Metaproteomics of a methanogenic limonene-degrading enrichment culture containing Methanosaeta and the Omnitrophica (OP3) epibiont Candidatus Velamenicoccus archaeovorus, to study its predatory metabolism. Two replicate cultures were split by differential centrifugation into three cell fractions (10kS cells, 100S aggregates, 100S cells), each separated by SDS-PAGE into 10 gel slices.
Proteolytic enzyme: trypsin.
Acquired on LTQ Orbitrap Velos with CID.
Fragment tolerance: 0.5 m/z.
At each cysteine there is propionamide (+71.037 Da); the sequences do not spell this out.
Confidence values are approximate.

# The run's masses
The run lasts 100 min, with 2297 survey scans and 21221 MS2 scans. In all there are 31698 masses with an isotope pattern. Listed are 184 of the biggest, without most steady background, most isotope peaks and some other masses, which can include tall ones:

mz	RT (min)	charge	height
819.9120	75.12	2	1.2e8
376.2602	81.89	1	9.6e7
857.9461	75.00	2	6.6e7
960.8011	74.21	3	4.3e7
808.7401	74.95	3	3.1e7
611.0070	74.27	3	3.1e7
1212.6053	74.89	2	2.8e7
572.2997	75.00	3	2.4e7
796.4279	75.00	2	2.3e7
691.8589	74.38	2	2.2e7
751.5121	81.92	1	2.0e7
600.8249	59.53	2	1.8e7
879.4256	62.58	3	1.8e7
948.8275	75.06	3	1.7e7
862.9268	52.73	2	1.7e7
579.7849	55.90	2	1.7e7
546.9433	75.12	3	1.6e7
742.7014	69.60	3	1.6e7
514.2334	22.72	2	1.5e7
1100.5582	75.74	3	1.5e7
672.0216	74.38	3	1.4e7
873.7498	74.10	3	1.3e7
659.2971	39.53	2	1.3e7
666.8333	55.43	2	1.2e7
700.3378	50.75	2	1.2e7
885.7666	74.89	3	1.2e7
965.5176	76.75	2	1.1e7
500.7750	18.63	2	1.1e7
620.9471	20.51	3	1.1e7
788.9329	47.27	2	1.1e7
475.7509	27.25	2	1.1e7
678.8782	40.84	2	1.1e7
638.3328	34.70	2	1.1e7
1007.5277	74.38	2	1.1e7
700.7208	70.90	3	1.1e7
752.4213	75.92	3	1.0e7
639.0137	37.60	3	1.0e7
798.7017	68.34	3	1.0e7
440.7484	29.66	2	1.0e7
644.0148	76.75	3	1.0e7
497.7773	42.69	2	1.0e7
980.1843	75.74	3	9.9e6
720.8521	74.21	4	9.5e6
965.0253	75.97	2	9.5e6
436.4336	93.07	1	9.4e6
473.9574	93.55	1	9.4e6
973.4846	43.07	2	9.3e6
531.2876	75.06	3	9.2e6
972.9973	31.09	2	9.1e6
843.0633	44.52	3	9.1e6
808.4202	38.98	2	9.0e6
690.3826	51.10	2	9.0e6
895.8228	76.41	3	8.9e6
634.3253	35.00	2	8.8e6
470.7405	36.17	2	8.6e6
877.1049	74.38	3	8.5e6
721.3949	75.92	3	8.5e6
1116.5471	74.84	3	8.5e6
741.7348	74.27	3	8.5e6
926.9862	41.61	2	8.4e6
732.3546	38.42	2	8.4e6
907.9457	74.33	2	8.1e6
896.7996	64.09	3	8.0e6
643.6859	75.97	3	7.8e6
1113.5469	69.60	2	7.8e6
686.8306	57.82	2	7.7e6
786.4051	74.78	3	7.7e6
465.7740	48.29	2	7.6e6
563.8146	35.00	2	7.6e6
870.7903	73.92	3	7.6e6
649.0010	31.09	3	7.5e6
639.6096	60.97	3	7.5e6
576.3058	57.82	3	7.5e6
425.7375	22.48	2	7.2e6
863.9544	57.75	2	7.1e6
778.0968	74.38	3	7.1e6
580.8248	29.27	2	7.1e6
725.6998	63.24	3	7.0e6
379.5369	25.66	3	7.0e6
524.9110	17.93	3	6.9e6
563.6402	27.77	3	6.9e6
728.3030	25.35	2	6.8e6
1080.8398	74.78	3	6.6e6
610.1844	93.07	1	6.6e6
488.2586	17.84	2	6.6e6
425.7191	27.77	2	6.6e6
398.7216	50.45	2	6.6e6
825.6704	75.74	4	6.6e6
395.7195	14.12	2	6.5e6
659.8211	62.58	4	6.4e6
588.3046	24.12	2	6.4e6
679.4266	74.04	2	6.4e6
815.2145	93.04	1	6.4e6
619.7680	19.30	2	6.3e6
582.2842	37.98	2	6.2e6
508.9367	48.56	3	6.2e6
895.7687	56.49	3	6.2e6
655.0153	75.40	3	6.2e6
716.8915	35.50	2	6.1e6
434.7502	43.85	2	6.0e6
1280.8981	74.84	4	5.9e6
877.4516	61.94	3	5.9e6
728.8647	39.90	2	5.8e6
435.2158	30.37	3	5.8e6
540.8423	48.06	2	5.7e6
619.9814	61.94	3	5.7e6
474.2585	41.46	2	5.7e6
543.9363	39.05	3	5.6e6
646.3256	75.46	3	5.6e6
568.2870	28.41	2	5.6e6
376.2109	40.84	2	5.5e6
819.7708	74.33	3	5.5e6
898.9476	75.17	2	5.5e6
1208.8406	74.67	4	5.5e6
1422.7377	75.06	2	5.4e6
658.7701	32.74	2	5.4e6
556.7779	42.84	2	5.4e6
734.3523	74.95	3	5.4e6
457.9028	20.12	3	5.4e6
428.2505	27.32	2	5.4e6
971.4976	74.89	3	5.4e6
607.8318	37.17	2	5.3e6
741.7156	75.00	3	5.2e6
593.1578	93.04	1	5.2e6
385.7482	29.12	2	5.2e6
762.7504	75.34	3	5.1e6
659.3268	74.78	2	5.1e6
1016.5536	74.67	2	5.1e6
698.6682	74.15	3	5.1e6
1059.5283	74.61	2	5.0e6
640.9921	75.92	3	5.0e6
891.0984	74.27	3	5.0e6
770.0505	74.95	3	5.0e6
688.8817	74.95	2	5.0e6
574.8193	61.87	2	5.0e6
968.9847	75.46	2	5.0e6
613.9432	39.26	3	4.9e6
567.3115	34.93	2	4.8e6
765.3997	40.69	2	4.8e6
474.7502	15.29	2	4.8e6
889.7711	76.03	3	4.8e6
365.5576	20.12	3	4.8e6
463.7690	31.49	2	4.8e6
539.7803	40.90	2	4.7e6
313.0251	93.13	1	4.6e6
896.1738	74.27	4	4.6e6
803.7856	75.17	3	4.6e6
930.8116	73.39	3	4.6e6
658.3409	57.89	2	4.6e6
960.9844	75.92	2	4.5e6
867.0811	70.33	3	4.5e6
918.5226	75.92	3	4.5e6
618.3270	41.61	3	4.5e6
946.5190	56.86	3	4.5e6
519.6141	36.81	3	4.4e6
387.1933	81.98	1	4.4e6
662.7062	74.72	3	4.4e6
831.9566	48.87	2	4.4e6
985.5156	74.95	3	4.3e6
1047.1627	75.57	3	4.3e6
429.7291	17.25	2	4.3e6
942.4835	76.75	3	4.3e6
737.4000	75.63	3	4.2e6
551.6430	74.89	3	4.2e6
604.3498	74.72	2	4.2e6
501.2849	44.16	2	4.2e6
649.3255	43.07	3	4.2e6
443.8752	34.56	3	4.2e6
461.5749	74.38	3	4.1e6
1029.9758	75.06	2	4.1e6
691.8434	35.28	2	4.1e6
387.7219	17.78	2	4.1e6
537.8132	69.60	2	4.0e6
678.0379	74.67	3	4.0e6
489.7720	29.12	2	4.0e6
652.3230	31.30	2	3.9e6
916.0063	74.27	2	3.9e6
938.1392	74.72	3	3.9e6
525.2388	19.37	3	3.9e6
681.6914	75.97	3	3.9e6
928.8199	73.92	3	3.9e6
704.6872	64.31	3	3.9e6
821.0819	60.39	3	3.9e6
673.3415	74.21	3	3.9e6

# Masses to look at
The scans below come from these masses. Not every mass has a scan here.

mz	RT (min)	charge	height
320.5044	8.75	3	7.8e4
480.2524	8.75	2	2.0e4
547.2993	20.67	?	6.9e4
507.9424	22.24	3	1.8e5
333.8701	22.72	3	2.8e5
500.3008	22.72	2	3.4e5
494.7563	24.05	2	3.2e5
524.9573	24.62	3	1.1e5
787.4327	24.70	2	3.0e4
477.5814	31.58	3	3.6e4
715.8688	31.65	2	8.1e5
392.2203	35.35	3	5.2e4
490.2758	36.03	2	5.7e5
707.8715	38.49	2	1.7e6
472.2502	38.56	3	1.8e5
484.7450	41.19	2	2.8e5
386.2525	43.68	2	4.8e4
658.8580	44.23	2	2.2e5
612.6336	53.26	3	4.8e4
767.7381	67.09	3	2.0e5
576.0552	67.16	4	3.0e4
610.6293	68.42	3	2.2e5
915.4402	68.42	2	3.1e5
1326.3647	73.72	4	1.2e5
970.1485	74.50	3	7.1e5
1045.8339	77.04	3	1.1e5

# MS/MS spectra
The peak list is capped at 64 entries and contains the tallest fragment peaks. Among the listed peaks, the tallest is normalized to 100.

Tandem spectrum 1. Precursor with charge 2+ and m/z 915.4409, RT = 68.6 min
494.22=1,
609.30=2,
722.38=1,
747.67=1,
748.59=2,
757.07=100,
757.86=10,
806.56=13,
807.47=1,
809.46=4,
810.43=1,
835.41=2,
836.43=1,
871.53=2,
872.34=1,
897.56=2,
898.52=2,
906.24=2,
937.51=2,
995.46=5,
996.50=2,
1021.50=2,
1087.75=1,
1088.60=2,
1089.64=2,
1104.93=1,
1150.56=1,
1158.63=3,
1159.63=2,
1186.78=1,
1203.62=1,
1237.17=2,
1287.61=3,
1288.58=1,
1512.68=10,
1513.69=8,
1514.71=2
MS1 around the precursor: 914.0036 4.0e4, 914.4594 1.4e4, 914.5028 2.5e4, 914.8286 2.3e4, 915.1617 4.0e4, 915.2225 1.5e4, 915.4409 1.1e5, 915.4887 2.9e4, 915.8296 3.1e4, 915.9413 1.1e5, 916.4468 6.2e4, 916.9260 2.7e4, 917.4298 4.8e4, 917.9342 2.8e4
Possible peptides:
1. AFVPQEYWSIDAEFK: 0.99
Fragment assignments: y5 609.30, y6 722.38, y12^2 757.07, y13^2 806.56, y7 809.46, y7 M+1 810.43, b7 835.41, b7 M+1 836.43, y8 995.46, y8 M+1 996.50, b8 1021.50, y9 1158.63, y9 M+1 1159.63, b10-H2O 1203.62, y10 1287.61, y10 M+1 1288.58, y12 1512.68, y12 M+1 1513.69

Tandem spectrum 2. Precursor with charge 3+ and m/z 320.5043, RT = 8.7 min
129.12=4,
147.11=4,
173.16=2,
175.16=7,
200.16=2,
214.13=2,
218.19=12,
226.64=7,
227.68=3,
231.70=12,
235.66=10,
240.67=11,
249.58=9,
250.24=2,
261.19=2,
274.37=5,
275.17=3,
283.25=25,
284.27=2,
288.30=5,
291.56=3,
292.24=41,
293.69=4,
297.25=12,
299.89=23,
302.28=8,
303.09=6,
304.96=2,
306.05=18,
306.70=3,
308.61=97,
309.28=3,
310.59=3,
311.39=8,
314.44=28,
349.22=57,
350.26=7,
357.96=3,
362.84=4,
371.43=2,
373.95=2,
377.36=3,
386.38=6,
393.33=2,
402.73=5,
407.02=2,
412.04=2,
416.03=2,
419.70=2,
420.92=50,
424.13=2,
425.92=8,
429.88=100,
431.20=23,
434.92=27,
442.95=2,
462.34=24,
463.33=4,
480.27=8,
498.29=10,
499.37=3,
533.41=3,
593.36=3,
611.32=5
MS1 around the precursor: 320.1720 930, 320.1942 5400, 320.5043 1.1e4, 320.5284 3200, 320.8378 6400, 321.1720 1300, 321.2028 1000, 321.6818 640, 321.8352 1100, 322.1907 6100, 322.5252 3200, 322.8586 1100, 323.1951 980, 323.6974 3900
Possible peptides:
1. TSHTAIMAK: 0.99
Fragment assignments: y1 147.11, y2 218.19, y4^2 231.70, b5-H2O^2 240.67, b5^2 249.58, b6-H2O^2 297.25, b6^2 306.05, y3 349.22, y3 M+1 350.26, y7^2 386.38, y8-H2O^2 420.92, y8^2 429.88, y4 462.34, y4 M+1 463.33, b5-H2O 480.27, b5 498.29, b5 M+1 499.37, y5 533.41, b6 611.32

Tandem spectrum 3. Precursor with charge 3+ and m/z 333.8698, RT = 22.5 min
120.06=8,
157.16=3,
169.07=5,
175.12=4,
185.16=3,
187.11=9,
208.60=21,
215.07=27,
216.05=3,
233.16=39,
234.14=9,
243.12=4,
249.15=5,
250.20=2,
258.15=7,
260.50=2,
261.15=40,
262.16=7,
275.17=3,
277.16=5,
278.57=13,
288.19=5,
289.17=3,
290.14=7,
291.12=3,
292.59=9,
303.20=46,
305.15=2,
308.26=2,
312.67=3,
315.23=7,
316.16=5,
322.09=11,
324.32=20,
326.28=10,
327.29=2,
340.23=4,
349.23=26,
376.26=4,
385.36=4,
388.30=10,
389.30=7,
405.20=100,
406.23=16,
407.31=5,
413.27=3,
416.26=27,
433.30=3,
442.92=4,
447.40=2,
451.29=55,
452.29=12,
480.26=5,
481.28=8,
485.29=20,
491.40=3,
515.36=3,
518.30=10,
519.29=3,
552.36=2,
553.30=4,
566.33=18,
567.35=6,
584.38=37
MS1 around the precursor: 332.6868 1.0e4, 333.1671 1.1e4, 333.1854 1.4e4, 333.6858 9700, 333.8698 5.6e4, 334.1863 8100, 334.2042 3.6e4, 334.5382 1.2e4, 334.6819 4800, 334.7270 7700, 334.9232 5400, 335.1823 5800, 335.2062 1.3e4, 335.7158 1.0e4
Possible peptides:
1. KQLDVLQR: 0.99
Fragment assignments: y1 175.12, y3^2 208.60, b5^2 292.59, y2 303.20, b6^2 349.23, y3 416.26, b4 485.29, y4 515.36, b5-H2O 566.33, b5-H2O M+1 567.35, b5 584.38

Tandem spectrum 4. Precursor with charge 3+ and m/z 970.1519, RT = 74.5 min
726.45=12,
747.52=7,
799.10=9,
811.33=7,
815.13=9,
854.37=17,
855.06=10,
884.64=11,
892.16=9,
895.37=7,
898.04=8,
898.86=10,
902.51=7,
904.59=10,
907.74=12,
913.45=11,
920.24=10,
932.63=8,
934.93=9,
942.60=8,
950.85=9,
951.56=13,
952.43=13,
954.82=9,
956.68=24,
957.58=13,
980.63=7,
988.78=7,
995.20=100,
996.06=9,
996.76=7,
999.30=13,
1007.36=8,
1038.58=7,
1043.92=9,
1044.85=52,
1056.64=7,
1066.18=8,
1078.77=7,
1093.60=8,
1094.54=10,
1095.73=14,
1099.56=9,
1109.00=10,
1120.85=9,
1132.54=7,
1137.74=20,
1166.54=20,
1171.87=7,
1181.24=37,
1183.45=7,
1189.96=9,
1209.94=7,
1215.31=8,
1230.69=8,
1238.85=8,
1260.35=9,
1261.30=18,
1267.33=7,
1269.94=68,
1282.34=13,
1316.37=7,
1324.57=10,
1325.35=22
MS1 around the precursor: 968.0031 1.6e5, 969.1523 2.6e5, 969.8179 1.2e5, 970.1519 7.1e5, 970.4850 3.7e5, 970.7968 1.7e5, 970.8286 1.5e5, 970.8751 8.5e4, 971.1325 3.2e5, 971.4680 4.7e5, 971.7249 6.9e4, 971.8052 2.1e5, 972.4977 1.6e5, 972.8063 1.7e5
Possible peptides:
1. NAALPTVDLTGSFGLNGLGEDYQNALEK via the M+1 peak: 0.40
2. NAALPTVDLTGSFGLN(+0.98)GLGEDYQNALEK: 0.05
Fragment assignments, assuming the first: b17^2 815.13, y16^2 884.64, b9 895.37, y18^2 956.68, y8 980.63, y19^2 1007.36, y10 1166.54, b25^2 1260.35, y24^2 1269.94

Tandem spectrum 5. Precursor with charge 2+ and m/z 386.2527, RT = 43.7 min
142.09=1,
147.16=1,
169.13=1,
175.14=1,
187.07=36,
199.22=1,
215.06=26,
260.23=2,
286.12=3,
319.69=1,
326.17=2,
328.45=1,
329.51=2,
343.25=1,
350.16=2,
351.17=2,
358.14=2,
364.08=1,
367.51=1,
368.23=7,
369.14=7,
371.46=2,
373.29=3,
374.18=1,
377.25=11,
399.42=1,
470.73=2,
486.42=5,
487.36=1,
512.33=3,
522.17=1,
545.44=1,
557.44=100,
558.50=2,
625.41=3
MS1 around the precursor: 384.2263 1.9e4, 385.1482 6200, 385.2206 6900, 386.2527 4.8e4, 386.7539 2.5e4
Possible peptides:
1. DVALLIK: 0.99
Fragment assignments: a2 187.07, b2 215.06, b3 286.12, y3 373.29, p-H2O^2 377.25, y4 486.42, y4 M+1 487.36, b5 512.33, y5 557.44, y5 M+1 558.50, b6 625.41

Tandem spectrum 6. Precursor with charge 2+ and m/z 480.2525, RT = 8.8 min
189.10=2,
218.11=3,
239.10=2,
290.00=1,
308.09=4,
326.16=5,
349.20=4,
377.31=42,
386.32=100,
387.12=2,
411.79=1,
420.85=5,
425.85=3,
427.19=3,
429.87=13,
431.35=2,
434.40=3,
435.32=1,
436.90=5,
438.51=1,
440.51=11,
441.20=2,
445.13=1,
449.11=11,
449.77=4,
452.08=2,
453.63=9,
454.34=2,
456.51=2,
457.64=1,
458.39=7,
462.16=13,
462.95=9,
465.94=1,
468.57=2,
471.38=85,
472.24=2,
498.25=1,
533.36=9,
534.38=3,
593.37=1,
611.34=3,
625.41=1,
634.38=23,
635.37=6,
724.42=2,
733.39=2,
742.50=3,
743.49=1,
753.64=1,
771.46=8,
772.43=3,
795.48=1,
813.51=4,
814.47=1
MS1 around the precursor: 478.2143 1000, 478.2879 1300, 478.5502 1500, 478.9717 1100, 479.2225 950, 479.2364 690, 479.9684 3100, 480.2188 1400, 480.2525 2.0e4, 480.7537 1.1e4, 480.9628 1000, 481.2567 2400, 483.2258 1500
The same neutral mass as scan 2, at another charge and at about the same time. The peaks in common include that scan's b6, y2, y3, y4, y5, y7^2 and y8^2.
Possible peptides:
1. TSHTAIMAK: 0.99
Fragment assignments: y2 218.11, b3-H2O 308.09, b3 326.16, y3 349.20, y7-H2O^2 377.31, y7^2 386.32, b4 427.19, y8^2 429.87, y4 462.16, p-H2O^2 471.38, y5 533.36, y5 M+1 534.38, b6 611.34, y6 634.38, y6 M+1 635.37, b7 742.50, b7 M+1 743.49, y7 771.46, y7 M+1 772.43, b8 813.51, b8 M+1 814.47

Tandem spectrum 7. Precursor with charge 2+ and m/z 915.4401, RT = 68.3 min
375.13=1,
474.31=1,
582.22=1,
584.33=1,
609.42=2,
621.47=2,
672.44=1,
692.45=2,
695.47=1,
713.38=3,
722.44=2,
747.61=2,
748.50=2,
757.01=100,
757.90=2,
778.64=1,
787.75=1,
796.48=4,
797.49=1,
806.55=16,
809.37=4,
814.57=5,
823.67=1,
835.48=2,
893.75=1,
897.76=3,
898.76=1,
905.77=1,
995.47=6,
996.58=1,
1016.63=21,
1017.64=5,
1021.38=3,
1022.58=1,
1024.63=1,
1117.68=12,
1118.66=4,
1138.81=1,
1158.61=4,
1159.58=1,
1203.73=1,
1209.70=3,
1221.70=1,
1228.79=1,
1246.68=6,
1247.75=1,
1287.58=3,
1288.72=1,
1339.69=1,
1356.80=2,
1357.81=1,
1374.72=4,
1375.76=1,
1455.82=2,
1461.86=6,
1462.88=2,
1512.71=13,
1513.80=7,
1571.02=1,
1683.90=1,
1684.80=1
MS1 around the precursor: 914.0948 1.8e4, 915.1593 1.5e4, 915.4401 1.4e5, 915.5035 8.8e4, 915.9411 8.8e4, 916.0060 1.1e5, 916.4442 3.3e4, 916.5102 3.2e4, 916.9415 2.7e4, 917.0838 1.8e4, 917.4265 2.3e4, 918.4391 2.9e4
Same precursor as scan 1 and at about the same time. Shared peaks include that scan's y5, y7, y8, y9, y10, y12, y12^2 and y13^2.
Possible peptides:
1. AFVPQEYWSIDAEFK: 0.99
Fragment assignments: y5 609.42, y12^2 757.01, y13^2 806.55, y7 809.37, b7 835.48, y8 995.47, y8 M+1 996.58, b8 1021.38, b8 M+1 1022.58, y9 1158.61, y9 M+1 1159.58, y10 1287.58, y10 M+1 1288.72, y12 1512.71, y12 M+1 1513.80

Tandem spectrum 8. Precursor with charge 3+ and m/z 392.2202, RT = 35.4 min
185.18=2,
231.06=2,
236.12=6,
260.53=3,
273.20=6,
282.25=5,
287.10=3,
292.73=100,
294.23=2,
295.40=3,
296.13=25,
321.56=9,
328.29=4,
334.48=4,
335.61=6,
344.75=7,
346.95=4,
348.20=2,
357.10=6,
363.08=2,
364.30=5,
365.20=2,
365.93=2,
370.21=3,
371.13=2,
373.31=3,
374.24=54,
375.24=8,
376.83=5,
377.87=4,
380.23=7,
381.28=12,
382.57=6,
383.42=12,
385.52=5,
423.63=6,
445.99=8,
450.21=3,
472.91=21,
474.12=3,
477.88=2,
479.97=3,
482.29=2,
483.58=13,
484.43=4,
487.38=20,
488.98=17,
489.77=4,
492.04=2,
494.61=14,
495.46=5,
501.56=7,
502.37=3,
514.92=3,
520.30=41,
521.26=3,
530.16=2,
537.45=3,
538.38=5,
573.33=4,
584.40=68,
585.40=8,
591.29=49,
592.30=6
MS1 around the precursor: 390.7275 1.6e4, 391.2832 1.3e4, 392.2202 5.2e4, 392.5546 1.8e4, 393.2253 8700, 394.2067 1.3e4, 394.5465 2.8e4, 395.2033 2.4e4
Possible peptides:
1. KEFDAPLNIK: 0.99
Fragment assignments: y5^2 292.73, b5^2 296.13, y3 374.24, y3 M+1 375.24, y4 487.38, b4 520.30, b4 M+1 521.26, y5 584.40, y5 M+1 585.40, b5 591.29, b5 M+1 592.30

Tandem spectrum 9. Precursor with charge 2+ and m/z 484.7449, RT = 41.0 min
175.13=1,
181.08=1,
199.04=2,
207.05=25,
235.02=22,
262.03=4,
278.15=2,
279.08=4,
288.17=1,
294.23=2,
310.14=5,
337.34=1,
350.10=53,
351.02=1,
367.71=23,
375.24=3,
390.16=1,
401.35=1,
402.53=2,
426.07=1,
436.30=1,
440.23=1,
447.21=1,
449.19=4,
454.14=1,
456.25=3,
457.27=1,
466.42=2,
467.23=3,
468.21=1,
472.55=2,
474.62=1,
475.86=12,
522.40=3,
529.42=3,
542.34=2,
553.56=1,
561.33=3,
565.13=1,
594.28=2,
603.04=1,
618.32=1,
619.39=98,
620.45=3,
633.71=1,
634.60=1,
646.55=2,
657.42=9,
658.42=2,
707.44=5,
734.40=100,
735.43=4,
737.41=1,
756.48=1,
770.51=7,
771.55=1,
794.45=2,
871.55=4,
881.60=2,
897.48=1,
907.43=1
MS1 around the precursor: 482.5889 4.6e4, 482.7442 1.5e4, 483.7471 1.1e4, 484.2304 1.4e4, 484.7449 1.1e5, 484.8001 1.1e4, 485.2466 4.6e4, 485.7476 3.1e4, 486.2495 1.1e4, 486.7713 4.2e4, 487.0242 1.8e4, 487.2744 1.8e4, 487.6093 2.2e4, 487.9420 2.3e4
Possible peptides:
1. AYDPFLSR: 0.99
Fragment assignments: a2 207.05, b2 235.02, y2 262.03, y5^2 310.14, b3 350.10, b3 M+1 351.02, y6^2 367.71, y3 375.24, y7^2 449.19, p-H2O^2 475.86, y4 522.40, y5 619.39, y5 M+1 620.45, b6 707.44, y6 734.40, y6 M+1 735.43, b7 794.45

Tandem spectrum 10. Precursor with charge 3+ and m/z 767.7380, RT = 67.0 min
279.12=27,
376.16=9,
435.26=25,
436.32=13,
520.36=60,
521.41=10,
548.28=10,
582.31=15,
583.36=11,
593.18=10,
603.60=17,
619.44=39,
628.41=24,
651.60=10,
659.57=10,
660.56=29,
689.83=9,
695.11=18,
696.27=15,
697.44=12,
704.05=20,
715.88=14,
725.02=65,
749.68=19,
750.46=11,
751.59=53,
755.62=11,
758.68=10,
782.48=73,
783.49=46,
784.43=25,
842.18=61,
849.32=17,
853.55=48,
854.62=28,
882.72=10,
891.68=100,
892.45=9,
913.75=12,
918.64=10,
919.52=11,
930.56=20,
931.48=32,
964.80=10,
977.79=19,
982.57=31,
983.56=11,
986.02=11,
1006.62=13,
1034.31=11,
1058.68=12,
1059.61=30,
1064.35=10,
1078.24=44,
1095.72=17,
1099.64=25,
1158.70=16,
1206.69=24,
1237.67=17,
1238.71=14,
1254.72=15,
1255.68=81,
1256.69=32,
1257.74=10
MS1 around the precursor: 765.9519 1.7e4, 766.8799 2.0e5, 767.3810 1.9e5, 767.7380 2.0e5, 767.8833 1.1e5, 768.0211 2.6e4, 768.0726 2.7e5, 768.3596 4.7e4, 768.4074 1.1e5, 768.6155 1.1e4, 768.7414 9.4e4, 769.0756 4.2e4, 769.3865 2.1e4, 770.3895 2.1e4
Possible peptides:
1. AYIQETGDKSILEAYVPYLK: 0.99
Fragment assignments: y4 520.36, y4 M+1 521.41, y5 619.44, b12-H2O^2 651.60, b12^2 660.56, b13-H2O^2 715.88, b13^2 725.02, b14-H2O^2 751.59, y6 782.48, y6 M+1 783.49, b15^2 842.18, y15^2 849.32, y7 853.55, y7 M+1 854.62, b16-H2O^2 882.72, b16^2 891.68, y16^2 913.75, y17^2 977.79, y8 982.57, y8 M+1 983.56, b9 1006.62, y18^2 1034.31, b19^2 1078.24, y9 1095.72, b11 1206.69

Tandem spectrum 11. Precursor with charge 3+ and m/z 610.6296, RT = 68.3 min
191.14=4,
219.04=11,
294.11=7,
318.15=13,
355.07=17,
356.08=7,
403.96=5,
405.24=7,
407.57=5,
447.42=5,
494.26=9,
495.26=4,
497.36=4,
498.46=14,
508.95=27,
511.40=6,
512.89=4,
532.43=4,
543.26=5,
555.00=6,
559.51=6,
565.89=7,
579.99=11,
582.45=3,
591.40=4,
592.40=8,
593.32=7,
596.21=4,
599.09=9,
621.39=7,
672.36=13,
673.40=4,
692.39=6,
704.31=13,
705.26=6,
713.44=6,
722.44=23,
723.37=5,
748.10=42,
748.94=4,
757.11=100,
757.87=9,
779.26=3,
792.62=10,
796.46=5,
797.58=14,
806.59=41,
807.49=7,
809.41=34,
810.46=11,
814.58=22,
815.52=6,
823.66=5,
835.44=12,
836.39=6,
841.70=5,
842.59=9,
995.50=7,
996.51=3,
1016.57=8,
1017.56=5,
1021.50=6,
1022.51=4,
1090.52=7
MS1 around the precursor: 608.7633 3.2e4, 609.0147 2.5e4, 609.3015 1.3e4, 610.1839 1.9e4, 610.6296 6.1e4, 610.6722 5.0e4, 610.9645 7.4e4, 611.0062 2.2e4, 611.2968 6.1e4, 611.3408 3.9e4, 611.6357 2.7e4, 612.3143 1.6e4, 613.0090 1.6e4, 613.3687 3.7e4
The same neutral mass as scan 1, at another charge and at about the same time. The peaks in common include that scan's b7, b8, y6, y7, y8, y12^2 and y13^2.
Possible peptides:
1. AFVPQEYWSIDAEFK: 0.99
Fragment assignments: a2 191.14, b2 219.04, y2 294.11, b3 318.15, y4 494.26, y4 M+1 495.26, y8^2 498.46, b8^2 511.40, b5 543.26, y9^2 579.99, b6 672.36, b6 M+1 673.40, b12^2 or y6-H2O 704.31, y6 722.44, y6 M+1 723.37, y12-H2O^2 748.10, y12^2 757.11, y13-H2O^2 797.58, y13^2 806.59, y7 809.41, y7 M+1 810.46, b7 835.44, b7 M+1 836.39, b14^2 842.59, y8 995.50, y8 M+1 996.51, b8 1021.50, b8 M+1 1022.51, b9-H2O 1090.52

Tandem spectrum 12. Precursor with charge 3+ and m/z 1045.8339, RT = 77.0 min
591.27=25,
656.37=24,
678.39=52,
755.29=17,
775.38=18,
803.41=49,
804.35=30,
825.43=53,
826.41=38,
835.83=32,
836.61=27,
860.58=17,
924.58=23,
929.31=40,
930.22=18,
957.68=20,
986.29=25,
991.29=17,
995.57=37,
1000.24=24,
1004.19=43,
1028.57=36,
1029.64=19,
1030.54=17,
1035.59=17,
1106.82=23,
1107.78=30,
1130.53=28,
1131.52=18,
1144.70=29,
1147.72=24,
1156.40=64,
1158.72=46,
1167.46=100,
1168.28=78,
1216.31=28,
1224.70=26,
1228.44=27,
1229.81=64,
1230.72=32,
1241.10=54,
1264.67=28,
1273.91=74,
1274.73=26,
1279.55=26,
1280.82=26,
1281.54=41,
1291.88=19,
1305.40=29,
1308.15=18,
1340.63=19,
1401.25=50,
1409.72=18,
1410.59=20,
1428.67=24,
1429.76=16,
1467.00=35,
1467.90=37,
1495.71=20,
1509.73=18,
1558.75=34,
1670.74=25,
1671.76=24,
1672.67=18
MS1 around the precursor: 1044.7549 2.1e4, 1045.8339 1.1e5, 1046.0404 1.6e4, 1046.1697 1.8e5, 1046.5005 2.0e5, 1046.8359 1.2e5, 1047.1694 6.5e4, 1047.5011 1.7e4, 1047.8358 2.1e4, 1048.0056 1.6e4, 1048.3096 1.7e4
Possible peptides:
1. EVLGQEFPDDPMAQLWGGIGAVFSSWNGK: 0.90
Fragment assignments: y5 591.27, b6 656.37, y6 678.39, b7 803.41, b7 M+1 804.35, y7 825.43, b15^2 835.83, y8 924.58, b16^2 929.31, b17^2 957.68, b18^2 986.29, y9 995.57, y10-NH3 1035.59, b21^2 1106.82, b10 1130.53, b10 M+1 1131.52, b22^2 1156.40, y22^2 1167.46, b23^2 1229.81, y13 1279.55, y24^2 1305.40, b12-H2O 1340.63, b26^2 1409.72, b27^2 1467.00, b15 1670.74, b15 M+1 1671.76

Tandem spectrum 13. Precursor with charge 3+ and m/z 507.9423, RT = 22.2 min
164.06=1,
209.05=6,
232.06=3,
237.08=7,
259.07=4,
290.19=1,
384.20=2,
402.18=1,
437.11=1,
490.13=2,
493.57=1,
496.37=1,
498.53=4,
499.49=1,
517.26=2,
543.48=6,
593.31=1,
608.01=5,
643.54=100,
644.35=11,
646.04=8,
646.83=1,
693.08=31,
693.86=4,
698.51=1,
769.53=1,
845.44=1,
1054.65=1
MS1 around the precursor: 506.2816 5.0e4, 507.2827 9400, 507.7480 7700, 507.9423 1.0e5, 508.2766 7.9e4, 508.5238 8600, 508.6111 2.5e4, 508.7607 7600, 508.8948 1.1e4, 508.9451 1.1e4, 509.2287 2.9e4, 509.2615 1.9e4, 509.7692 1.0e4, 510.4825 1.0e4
Possible peptides:
1. HVAEGVVVVDREGR: 0.99
Fragment assignments: a2 209.05, y2 232.06, b2 237.08, y4^2 259.07, y4 517.26, y10^2 543.48, y11^2 608.01, y12^2 643.54, b12^2 646.04, y13^2 693.08

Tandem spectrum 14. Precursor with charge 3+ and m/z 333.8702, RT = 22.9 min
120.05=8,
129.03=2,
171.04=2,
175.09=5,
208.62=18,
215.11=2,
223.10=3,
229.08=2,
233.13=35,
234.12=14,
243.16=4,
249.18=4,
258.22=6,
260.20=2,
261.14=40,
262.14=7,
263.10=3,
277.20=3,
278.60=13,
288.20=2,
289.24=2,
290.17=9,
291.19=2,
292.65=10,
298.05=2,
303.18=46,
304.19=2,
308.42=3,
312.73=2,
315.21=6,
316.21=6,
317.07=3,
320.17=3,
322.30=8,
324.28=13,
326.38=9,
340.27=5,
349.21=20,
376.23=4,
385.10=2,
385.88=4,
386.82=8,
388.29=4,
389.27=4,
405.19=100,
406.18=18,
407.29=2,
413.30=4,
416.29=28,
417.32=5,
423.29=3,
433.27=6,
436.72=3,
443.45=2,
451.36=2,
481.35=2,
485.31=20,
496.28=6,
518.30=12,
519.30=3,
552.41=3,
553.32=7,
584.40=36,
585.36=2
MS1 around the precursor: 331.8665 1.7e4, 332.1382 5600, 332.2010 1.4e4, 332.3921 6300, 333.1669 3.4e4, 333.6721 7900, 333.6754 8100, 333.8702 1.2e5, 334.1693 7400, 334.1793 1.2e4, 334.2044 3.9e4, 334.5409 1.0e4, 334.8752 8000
The same precursor as scan 3 and at about the same time. The peaks in common include that scan's b4, b5, b5^2, b6^2, y1, y2, y3 and y3^2.
Possible peptides:
1. KQLDVLQR: 0.99
Fragment assignments: y1 175.09, y3^2 208.62, b5^2 292.65, y2 303.18, b6^2 349.21, y3 416.29, y3 M+1 417.32, b4 485.31, b5 584.40, b5 M+1 585.36

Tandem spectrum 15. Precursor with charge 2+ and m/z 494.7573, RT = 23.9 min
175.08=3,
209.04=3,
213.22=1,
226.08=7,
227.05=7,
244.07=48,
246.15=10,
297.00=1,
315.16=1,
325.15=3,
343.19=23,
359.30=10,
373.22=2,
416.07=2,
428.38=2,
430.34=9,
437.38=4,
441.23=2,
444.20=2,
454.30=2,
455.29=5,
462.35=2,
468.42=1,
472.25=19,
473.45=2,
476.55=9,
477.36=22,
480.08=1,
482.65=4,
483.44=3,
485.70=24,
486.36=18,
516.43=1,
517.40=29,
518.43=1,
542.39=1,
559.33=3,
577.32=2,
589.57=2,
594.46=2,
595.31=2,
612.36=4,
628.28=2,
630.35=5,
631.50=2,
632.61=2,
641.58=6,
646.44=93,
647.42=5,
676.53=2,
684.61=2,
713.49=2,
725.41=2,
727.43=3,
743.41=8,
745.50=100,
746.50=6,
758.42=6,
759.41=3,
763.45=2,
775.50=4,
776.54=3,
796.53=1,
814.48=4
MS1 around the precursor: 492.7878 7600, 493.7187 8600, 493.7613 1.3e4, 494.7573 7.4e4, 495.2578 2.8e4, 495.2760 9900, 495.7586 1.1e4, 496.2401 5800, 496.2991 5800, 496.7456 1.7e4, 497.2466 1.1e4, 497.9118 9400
Possible peptides:
1. DQVESAIAR: 0.99
Fragment assignments: y1 175.08, b2-H2O 226.08, b2-NH3 227.05, b2 244.07, y2 246.15, b3-H2O 325.15, b3 343.19, y3 359.30, y4 430.34, y8^2 437.38, b4-H2O 454.30, b4-NH3 455.29, b4 472.25, p-H2O^2 485.70, y5 517.40, y5 M+1 518.43, b5 559.33, b6-H2O 612.36, b6 630.35, b6 M+1 631.50, y6 646.44, y6 M+1 647.42, b7-H2O 725.41, y7-H2O 727.43, b7 743.41, y7 745.50, y7 M+1 746.50, b8 814.48

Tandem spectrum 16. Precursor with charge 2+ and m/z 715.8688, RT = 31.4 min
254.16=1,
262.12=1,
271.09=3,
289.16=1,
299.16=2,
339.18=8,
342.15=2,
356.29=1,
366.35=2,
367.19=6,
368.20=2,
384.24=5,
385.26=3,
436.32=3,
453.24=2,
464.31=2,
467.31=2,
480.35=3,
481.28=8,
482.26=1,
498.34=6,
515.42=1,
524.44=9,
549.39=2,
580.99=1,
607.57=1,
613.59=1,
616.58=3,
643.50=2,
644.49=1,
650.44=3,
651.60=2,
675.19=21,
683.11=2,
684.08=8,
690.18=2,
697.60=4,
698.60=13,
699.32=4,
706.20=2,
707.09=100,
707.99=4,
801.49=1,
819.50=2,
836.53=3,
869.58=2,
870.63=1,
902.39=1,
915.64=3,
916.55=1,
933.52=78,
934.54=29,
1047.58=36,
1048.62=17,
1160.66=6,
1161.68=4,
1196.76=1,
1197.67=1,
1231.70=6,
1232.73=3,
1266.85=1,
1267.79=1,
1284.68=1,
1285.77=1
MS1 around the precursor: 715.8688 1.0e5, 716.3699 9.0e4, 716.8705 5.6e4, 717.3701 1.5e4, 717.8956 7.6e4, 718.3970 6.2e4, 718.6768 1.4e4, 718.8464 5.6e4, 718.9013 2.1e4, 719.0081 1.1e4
Possible peptides:
1. QAAINPEGTIM(+15.99)AAK: 0.99
Fragment assignments: b4-NH3 367.19, b4 384.24, y4 436.32, y9^2 467.31, b5-H2O 480.35, b5-NH3 481.28, b5-NH3 M+1 482.26, b5 498.34, y10^2 524.44, y5 549.39, y12^2 616.58, y6 650.44, p-H2O^2 707.09, y8 836.53, y9-H2O 915.64, y9 933.52, y9 M+1 934.54, y10 1047.58, y10 M+1 1048.62, y11 1160.66, y11 M+1 1161.68, y12 1231.70, y12 M+1 1232.73

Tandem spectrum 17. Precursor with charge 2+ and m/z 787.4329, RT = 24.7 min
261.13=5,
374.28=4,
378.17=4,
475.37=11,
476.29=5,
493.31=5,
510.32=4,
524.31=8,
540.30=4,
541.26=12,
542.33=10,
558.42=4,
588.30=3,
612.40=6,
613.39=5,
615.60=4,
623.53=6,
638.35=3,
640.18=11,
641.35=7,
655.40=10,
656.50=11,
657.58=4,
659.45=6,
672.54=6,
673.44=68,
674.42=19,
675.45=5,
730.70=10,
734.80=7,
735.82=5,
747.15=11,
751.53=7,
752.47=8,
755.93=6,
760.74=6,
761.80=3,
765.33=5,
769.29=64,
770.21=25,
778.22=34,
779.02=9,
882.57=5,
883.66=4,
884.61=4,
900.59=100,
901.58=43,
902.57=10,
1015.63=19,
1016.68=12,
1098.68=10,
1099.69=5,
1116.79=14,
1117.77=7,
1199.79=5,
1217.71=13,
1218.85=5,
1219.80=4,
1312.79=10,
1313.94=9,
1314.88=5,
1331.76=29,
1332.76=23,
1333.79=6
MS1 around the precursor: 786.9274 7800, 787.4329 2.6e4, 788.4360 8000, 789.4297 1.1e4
Possible peptides:
1. LKNTTDPNTLTINK via the M+1 peak: 0.99
Fragment assignments: y2 261.13, y3 374.28, y4 475.37, b5-H2O 540.30, b5 558.42, y5 588.30, b6-H2O 655.40, b6-NH3 656.50, b6-NH3 M+1 657.58, y6-NH3 672.54, b6 673.44, b6 M+1 674.42, y13^2 730.70, b7-H2O 752.47, p-H2O^2 778.22, y8-H2O 882.57, b8 884.61, y8 900.59, y8 M+1 901.58, y9 1015.63, y9 M+1 1016.68, b10 1098.68, y10 1116.79, y10 M+1 1117.77, y11 1217.71, y11 M+1 1218.85, b12 1312.79, b12 M+1 1313.94, y12 1331.76, y12 M+1 1332.76

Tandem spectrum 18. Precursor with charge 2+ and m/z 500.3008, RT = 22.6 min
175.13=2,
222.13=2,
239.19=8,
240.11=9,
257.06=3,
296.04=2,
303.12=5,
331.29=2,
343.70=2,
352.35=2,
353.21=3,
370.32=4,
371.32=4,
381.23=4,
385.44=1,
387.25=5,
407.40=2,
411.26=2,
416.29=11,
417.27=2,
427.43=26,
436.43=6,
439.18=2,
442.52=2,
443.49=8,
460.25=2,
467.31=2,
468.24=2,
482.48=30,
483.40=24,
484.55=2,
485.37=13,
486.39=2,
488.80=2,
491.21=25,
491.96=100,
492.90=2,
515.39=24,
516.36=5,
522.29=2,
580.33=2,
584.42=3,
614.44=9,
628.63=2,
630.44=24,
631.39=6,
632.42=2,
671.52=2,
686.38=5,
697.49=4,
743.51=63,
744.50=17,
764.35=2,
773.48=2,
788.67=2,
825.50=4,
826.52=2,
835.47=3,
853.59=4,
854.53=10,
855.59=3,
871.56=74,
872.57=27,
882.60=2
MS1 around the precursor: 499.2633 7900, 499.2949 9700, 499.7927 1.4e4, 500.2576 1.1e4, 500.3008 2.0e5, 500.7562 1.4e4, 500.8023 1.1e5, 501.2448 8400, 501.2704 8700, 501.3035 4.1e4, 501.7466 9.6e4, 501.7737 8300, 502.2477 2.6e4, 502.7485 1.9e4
Same neutral mass as scan 3, in a different charge state and at about the same time. Shared peaks include that scan's b4, b5, y1, y2, y3 and y4.
Possible peptides:
1. KQLDVLQR: 0.99
Fragment assignments: y1 175.13, b2-H2O 239.19, b2-NH3 240.11, y2 303.12, b3-H2O 352.35, b3-NH3 353.21, b3 370.32, y3 416.29, y3 M+1 417.27, y7-H2O^2 427.43, y7^2 436.43, b4-NH3 468.24, b4 485.37, b4 M+1 486.39, p-H2O^2 491.21, y4 515.39, y4 M+1 516.36, b5 584.42, y5 630.44, y5 M+1 631.39, b6 697.49, y6 743.51, y6 M+1 744.50, b7 825.50, b7 M+1 826.52, y7-H2O 853.59, y7-NH3 854.53, y7-NH3 M+1 855.59, y7 871.56, y7 M+1 872.57

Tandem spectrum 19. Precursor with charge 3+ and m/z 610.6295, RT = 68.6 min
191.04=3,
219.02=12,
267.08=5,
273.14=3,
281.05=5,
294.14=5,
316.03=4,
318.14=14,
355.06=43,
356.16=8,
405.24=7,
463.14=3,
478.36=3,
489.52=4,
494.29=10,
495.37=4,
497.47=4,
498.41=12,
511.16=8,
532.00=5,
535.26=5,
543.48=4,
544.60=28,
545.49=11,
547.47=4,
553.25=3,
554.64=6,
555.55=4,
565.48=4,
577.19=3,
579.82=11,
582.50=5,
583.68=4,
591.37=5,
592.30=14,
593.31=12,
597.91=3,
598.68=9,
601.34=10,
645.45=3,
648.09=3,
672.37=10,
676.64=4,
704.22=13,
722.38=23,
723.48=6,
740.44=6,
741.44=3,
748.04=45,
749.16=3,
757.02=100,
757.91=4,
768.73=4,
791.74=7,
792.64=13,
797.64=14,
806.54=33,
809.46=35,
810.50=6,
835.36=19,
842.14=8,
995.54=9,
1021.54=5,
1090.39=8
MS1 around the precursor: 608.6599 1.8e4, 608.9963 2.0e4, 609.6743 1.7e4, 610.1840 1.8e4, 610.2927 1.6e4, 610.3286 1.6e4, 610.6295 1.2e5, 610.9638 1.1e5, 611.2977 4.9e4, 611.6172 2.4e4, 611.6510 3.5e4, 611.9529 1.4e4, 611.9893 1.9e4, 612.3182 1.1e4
The same precursor as scan 11 and at about the same time. Shared peaks include scan 11's y4, y6, y7, y8, y8^2, y9^2, y12^2 and y13^2.
Possible peptides:
1. AFVPQEYWSIDAEFK: 0.99
Fragment assignments: a2 191.04, b2 219.02, y2 294.14, b3 318.14, y4 494.29, y4 M+1 495.37, y8^2 498.41, y9^2 579.82, y5-H2O 591.37, y5-NH3 592.30, b6 672.37, b12^2 704.22, y6 722.38, y6 M+1 723.48, y12-H2O^2 748.04, y12^2 757.02, y13-H2O^2 797.64, y13^2 806.54, y7 809.46, y7 M+1 810.50, b7 835.36, y8 995.54, b8 1021.54

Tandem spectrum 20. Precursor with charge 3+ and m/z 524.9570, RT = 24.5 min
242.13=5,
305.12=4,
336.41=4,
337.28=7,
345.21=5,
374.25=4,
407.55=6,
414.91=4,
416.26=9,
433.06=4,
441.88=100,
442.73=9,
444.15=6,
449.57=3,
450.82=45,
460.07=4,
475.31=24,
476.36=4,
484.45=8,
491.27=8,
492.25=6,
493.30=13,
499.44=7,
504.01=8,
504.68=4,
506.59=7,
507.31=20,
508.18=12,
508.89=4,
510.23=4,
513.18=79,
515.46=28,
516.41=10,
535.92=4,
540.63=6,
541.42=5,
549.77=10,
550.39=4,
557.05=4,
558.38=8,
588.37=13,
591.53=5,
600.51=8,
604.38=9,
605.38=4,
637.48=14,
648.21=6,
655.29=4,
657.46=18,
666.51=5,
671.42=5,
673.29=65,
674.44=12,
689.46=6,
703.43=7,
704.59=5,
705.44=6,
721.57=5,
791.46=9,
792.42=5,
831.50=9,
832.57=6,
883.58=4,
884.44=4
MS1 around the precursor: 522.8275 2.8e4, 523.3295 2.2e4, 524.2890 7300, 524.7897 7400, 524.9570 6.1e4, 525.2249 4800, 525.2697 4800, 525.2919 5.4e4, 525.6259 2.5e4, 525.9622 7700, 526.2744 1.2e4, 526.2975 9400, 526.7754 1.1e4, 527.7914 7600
Possible peptides:
1. LKNTTDPNTLTINK: 0.99
Fragment assignments: b2 242.13, y3 374.25, y8-H2O^2 441.88, y8^2 450.82, y4 475.31, y4 M+1 476.36, b9-H2O^2 484.45, b9^2 493.30, b10^2 or y10-H2O^2 549.77, b5 558.38, y5 588.37, b11^2 or y11-H2O^2 600.51, y12^2 666.51, y6-H2O 671.42, b6 673.29, b6 M+1 674.44, y6 689.46, b8 884.44

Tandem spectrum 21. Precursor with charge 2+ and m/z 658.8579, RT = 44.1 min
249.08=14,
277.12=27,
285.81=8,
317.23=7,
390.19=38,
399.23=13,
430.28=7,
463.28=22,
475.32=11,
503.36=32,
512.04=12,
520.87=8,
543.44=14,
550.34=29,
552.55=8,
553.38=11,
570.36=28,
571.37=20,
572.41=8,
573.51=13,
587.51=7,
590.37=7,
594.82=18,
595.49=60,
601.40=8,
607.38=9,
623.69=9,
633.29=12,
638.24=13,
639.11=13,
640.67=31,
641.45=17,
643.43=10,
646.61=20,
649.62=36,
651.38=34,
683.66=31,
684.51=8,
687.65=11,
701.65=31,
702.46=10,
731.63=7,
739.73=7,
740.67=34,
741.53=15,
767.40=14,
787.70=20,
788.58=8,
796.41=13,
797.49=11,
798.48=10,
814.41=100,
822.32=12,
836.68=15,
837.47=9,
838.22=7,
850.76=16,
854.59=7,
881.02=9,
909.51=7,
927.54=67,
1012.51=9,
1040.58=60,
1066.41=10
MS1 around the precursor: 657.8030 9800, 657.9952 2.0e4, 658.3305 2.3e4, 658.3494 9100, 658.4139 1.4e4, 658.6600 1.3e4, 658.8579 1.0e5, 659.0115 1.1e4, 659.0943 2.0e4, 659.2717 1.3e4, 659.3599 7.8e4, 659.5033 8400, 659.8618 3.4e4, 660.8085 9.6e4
Possible peptides:
1. LYILYTSGTTGK: 0.99
Fragment assignments: b2 277.12, y7-H2O^2 317.23, b3 390.19, y5 463.28, a4 475.32, b4 503.36, y10^2 520.87, y6 550.34, p-H2O^2 649.62, y7 651.38, b6 767.40, y8-H2O 796.41, y8 814.41, b7 854.59, y9-H2O 909.51, y9 927.54, b9 1012.51, y10 1040.58

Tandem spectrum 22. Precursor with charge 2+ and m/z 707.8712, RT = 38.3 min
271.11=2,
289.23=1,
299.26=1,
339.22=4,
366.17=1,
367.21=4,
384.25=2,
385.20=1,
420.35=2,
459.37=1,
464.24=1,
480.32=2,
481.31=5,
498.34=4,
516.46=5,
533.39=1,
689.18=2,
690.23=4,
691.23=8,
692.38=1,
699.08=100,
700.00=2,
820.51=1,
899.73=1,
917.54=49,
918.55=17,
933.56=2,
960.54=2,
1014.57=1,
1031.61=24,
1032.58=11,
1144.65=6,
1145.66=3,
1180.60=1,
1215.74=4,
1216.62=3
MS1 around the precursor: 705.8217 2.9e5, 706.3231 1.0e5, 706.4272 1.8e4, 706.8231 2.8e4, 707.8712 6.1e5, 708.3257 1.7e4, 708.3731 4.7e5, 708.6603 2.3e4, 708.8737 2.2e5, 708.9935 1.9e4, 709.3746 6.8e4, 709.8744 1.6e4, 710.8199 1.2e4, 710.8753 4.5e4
Relative to scan 16, this peptide measures about 16.00 Da lighter. The peaks in common include that scan's b4 and b5. Moved by the same mass: scan 16's y5 to 533.39, y9 to 917.54, y10 to 1031.61, y11 to 1144.65, y12 to 1215.74.
Possible peptides:
1. QAAINPEGTIMAAK: 0.99
Fragment assignments: y3 289.23, b4-NH3 367.21, b4 384.25, b5-H2O 480.32, b5-NH3 481.31, b5 498.34, y5 533.39, p-H2O^2 699.08, y9 917.54, y9 M+1 918.55, y10 1031.61, y10 M+1 1032.58, y11 1144.65, y11 M+1 1145.66, y12 1215.74, y12 M+1 1216.62

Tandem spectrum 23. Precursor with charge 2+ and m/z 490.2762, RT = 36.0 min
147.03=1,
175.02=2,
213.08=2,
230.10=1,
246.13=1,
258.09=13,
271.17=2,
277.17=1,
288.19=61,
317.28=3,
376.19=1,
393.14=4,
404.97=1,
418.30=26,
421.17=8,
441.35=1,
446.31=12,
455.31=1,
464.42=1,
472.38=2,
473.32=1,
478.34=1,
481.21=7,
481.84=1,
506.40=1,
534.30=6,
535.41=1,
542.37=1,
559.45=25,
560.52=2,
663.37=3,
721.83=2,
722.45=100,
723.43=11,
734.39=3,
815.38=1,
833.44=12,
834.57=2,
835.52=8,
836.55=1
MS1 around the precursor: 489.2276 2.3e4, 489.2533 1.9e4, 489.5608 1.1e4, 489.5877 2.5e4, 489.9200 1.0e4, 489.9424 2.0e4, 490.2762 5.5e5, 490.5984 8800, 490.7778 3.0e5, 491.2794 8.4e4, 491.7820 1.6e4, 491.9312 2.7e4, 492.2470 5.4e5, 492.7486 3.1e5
Possible peptides:
1. SGIYLEAVK: 0.99
Fragment assignments: b3 258.09, y5-H2O^2 271.17, y3 317.28, y7^2 418.30, b4 421.17, y4 446.31, p-H2O^2 481.21, b5 534.30, b5 M+1 535.41, y5 559.45, y5 M+1 560.52, b6 663.37, y6 722.45, y6 M+1 723.43, b7 734.39, b8 833.44, b8 M+1 834.57, y7 835.52, y7 M+1 836.55

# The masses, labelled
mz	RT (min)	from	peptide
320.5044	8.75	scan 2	TSHTAIMAK
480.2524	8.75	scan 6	TSHTAIMAK
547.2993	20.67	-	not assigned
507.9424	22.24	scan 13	HVAEGVVVVDREGR
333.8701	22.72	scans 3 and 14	KQLDVLQR
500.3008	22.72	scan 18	KQLDVLQR
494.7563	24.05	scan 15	DQVESAIAR
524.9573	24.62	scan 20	LKNTTDPNTLTINK
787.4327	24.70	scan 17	LKNTTDPNTLTINK via the M+1 peak
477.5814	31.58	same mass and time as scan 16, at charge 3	QAAINPEGTIM(+15.99)AAK
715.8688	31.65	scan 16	QAAINPEGTIM(+15.99)AAK
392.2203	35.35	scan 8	KEFDAPLNIK
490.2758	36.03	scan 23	SGIYLEAVK
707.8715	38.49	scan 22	QAAINPEGTIMAAK
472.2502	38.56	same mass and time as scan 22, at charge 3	QAAINPEGTIMAAK
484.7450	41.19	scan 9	AYDPFLSR
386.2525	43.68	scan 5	DVALLIK
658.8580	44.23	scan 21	LYILYTSGTTGK
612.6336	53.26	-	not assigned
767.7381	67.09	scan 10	AYIQETGDKSILEAYVPYLK
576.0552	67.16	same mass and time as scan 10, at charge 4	AYIQETGDKSILEAYVPYLK
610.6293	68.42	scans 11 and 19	AFVPQEYWSIDAEFK
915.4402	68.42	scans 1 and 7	AFVPQEYWSIDAEFK
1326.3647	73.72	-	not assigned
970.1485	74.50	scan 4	NAALPTVDLTGSFGLNGLGEDYQNALEK via the M+1 peak (only a guess)
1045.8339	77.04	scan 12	EVLGQEFPDDPMAQLWGGIGAVFSSWNGK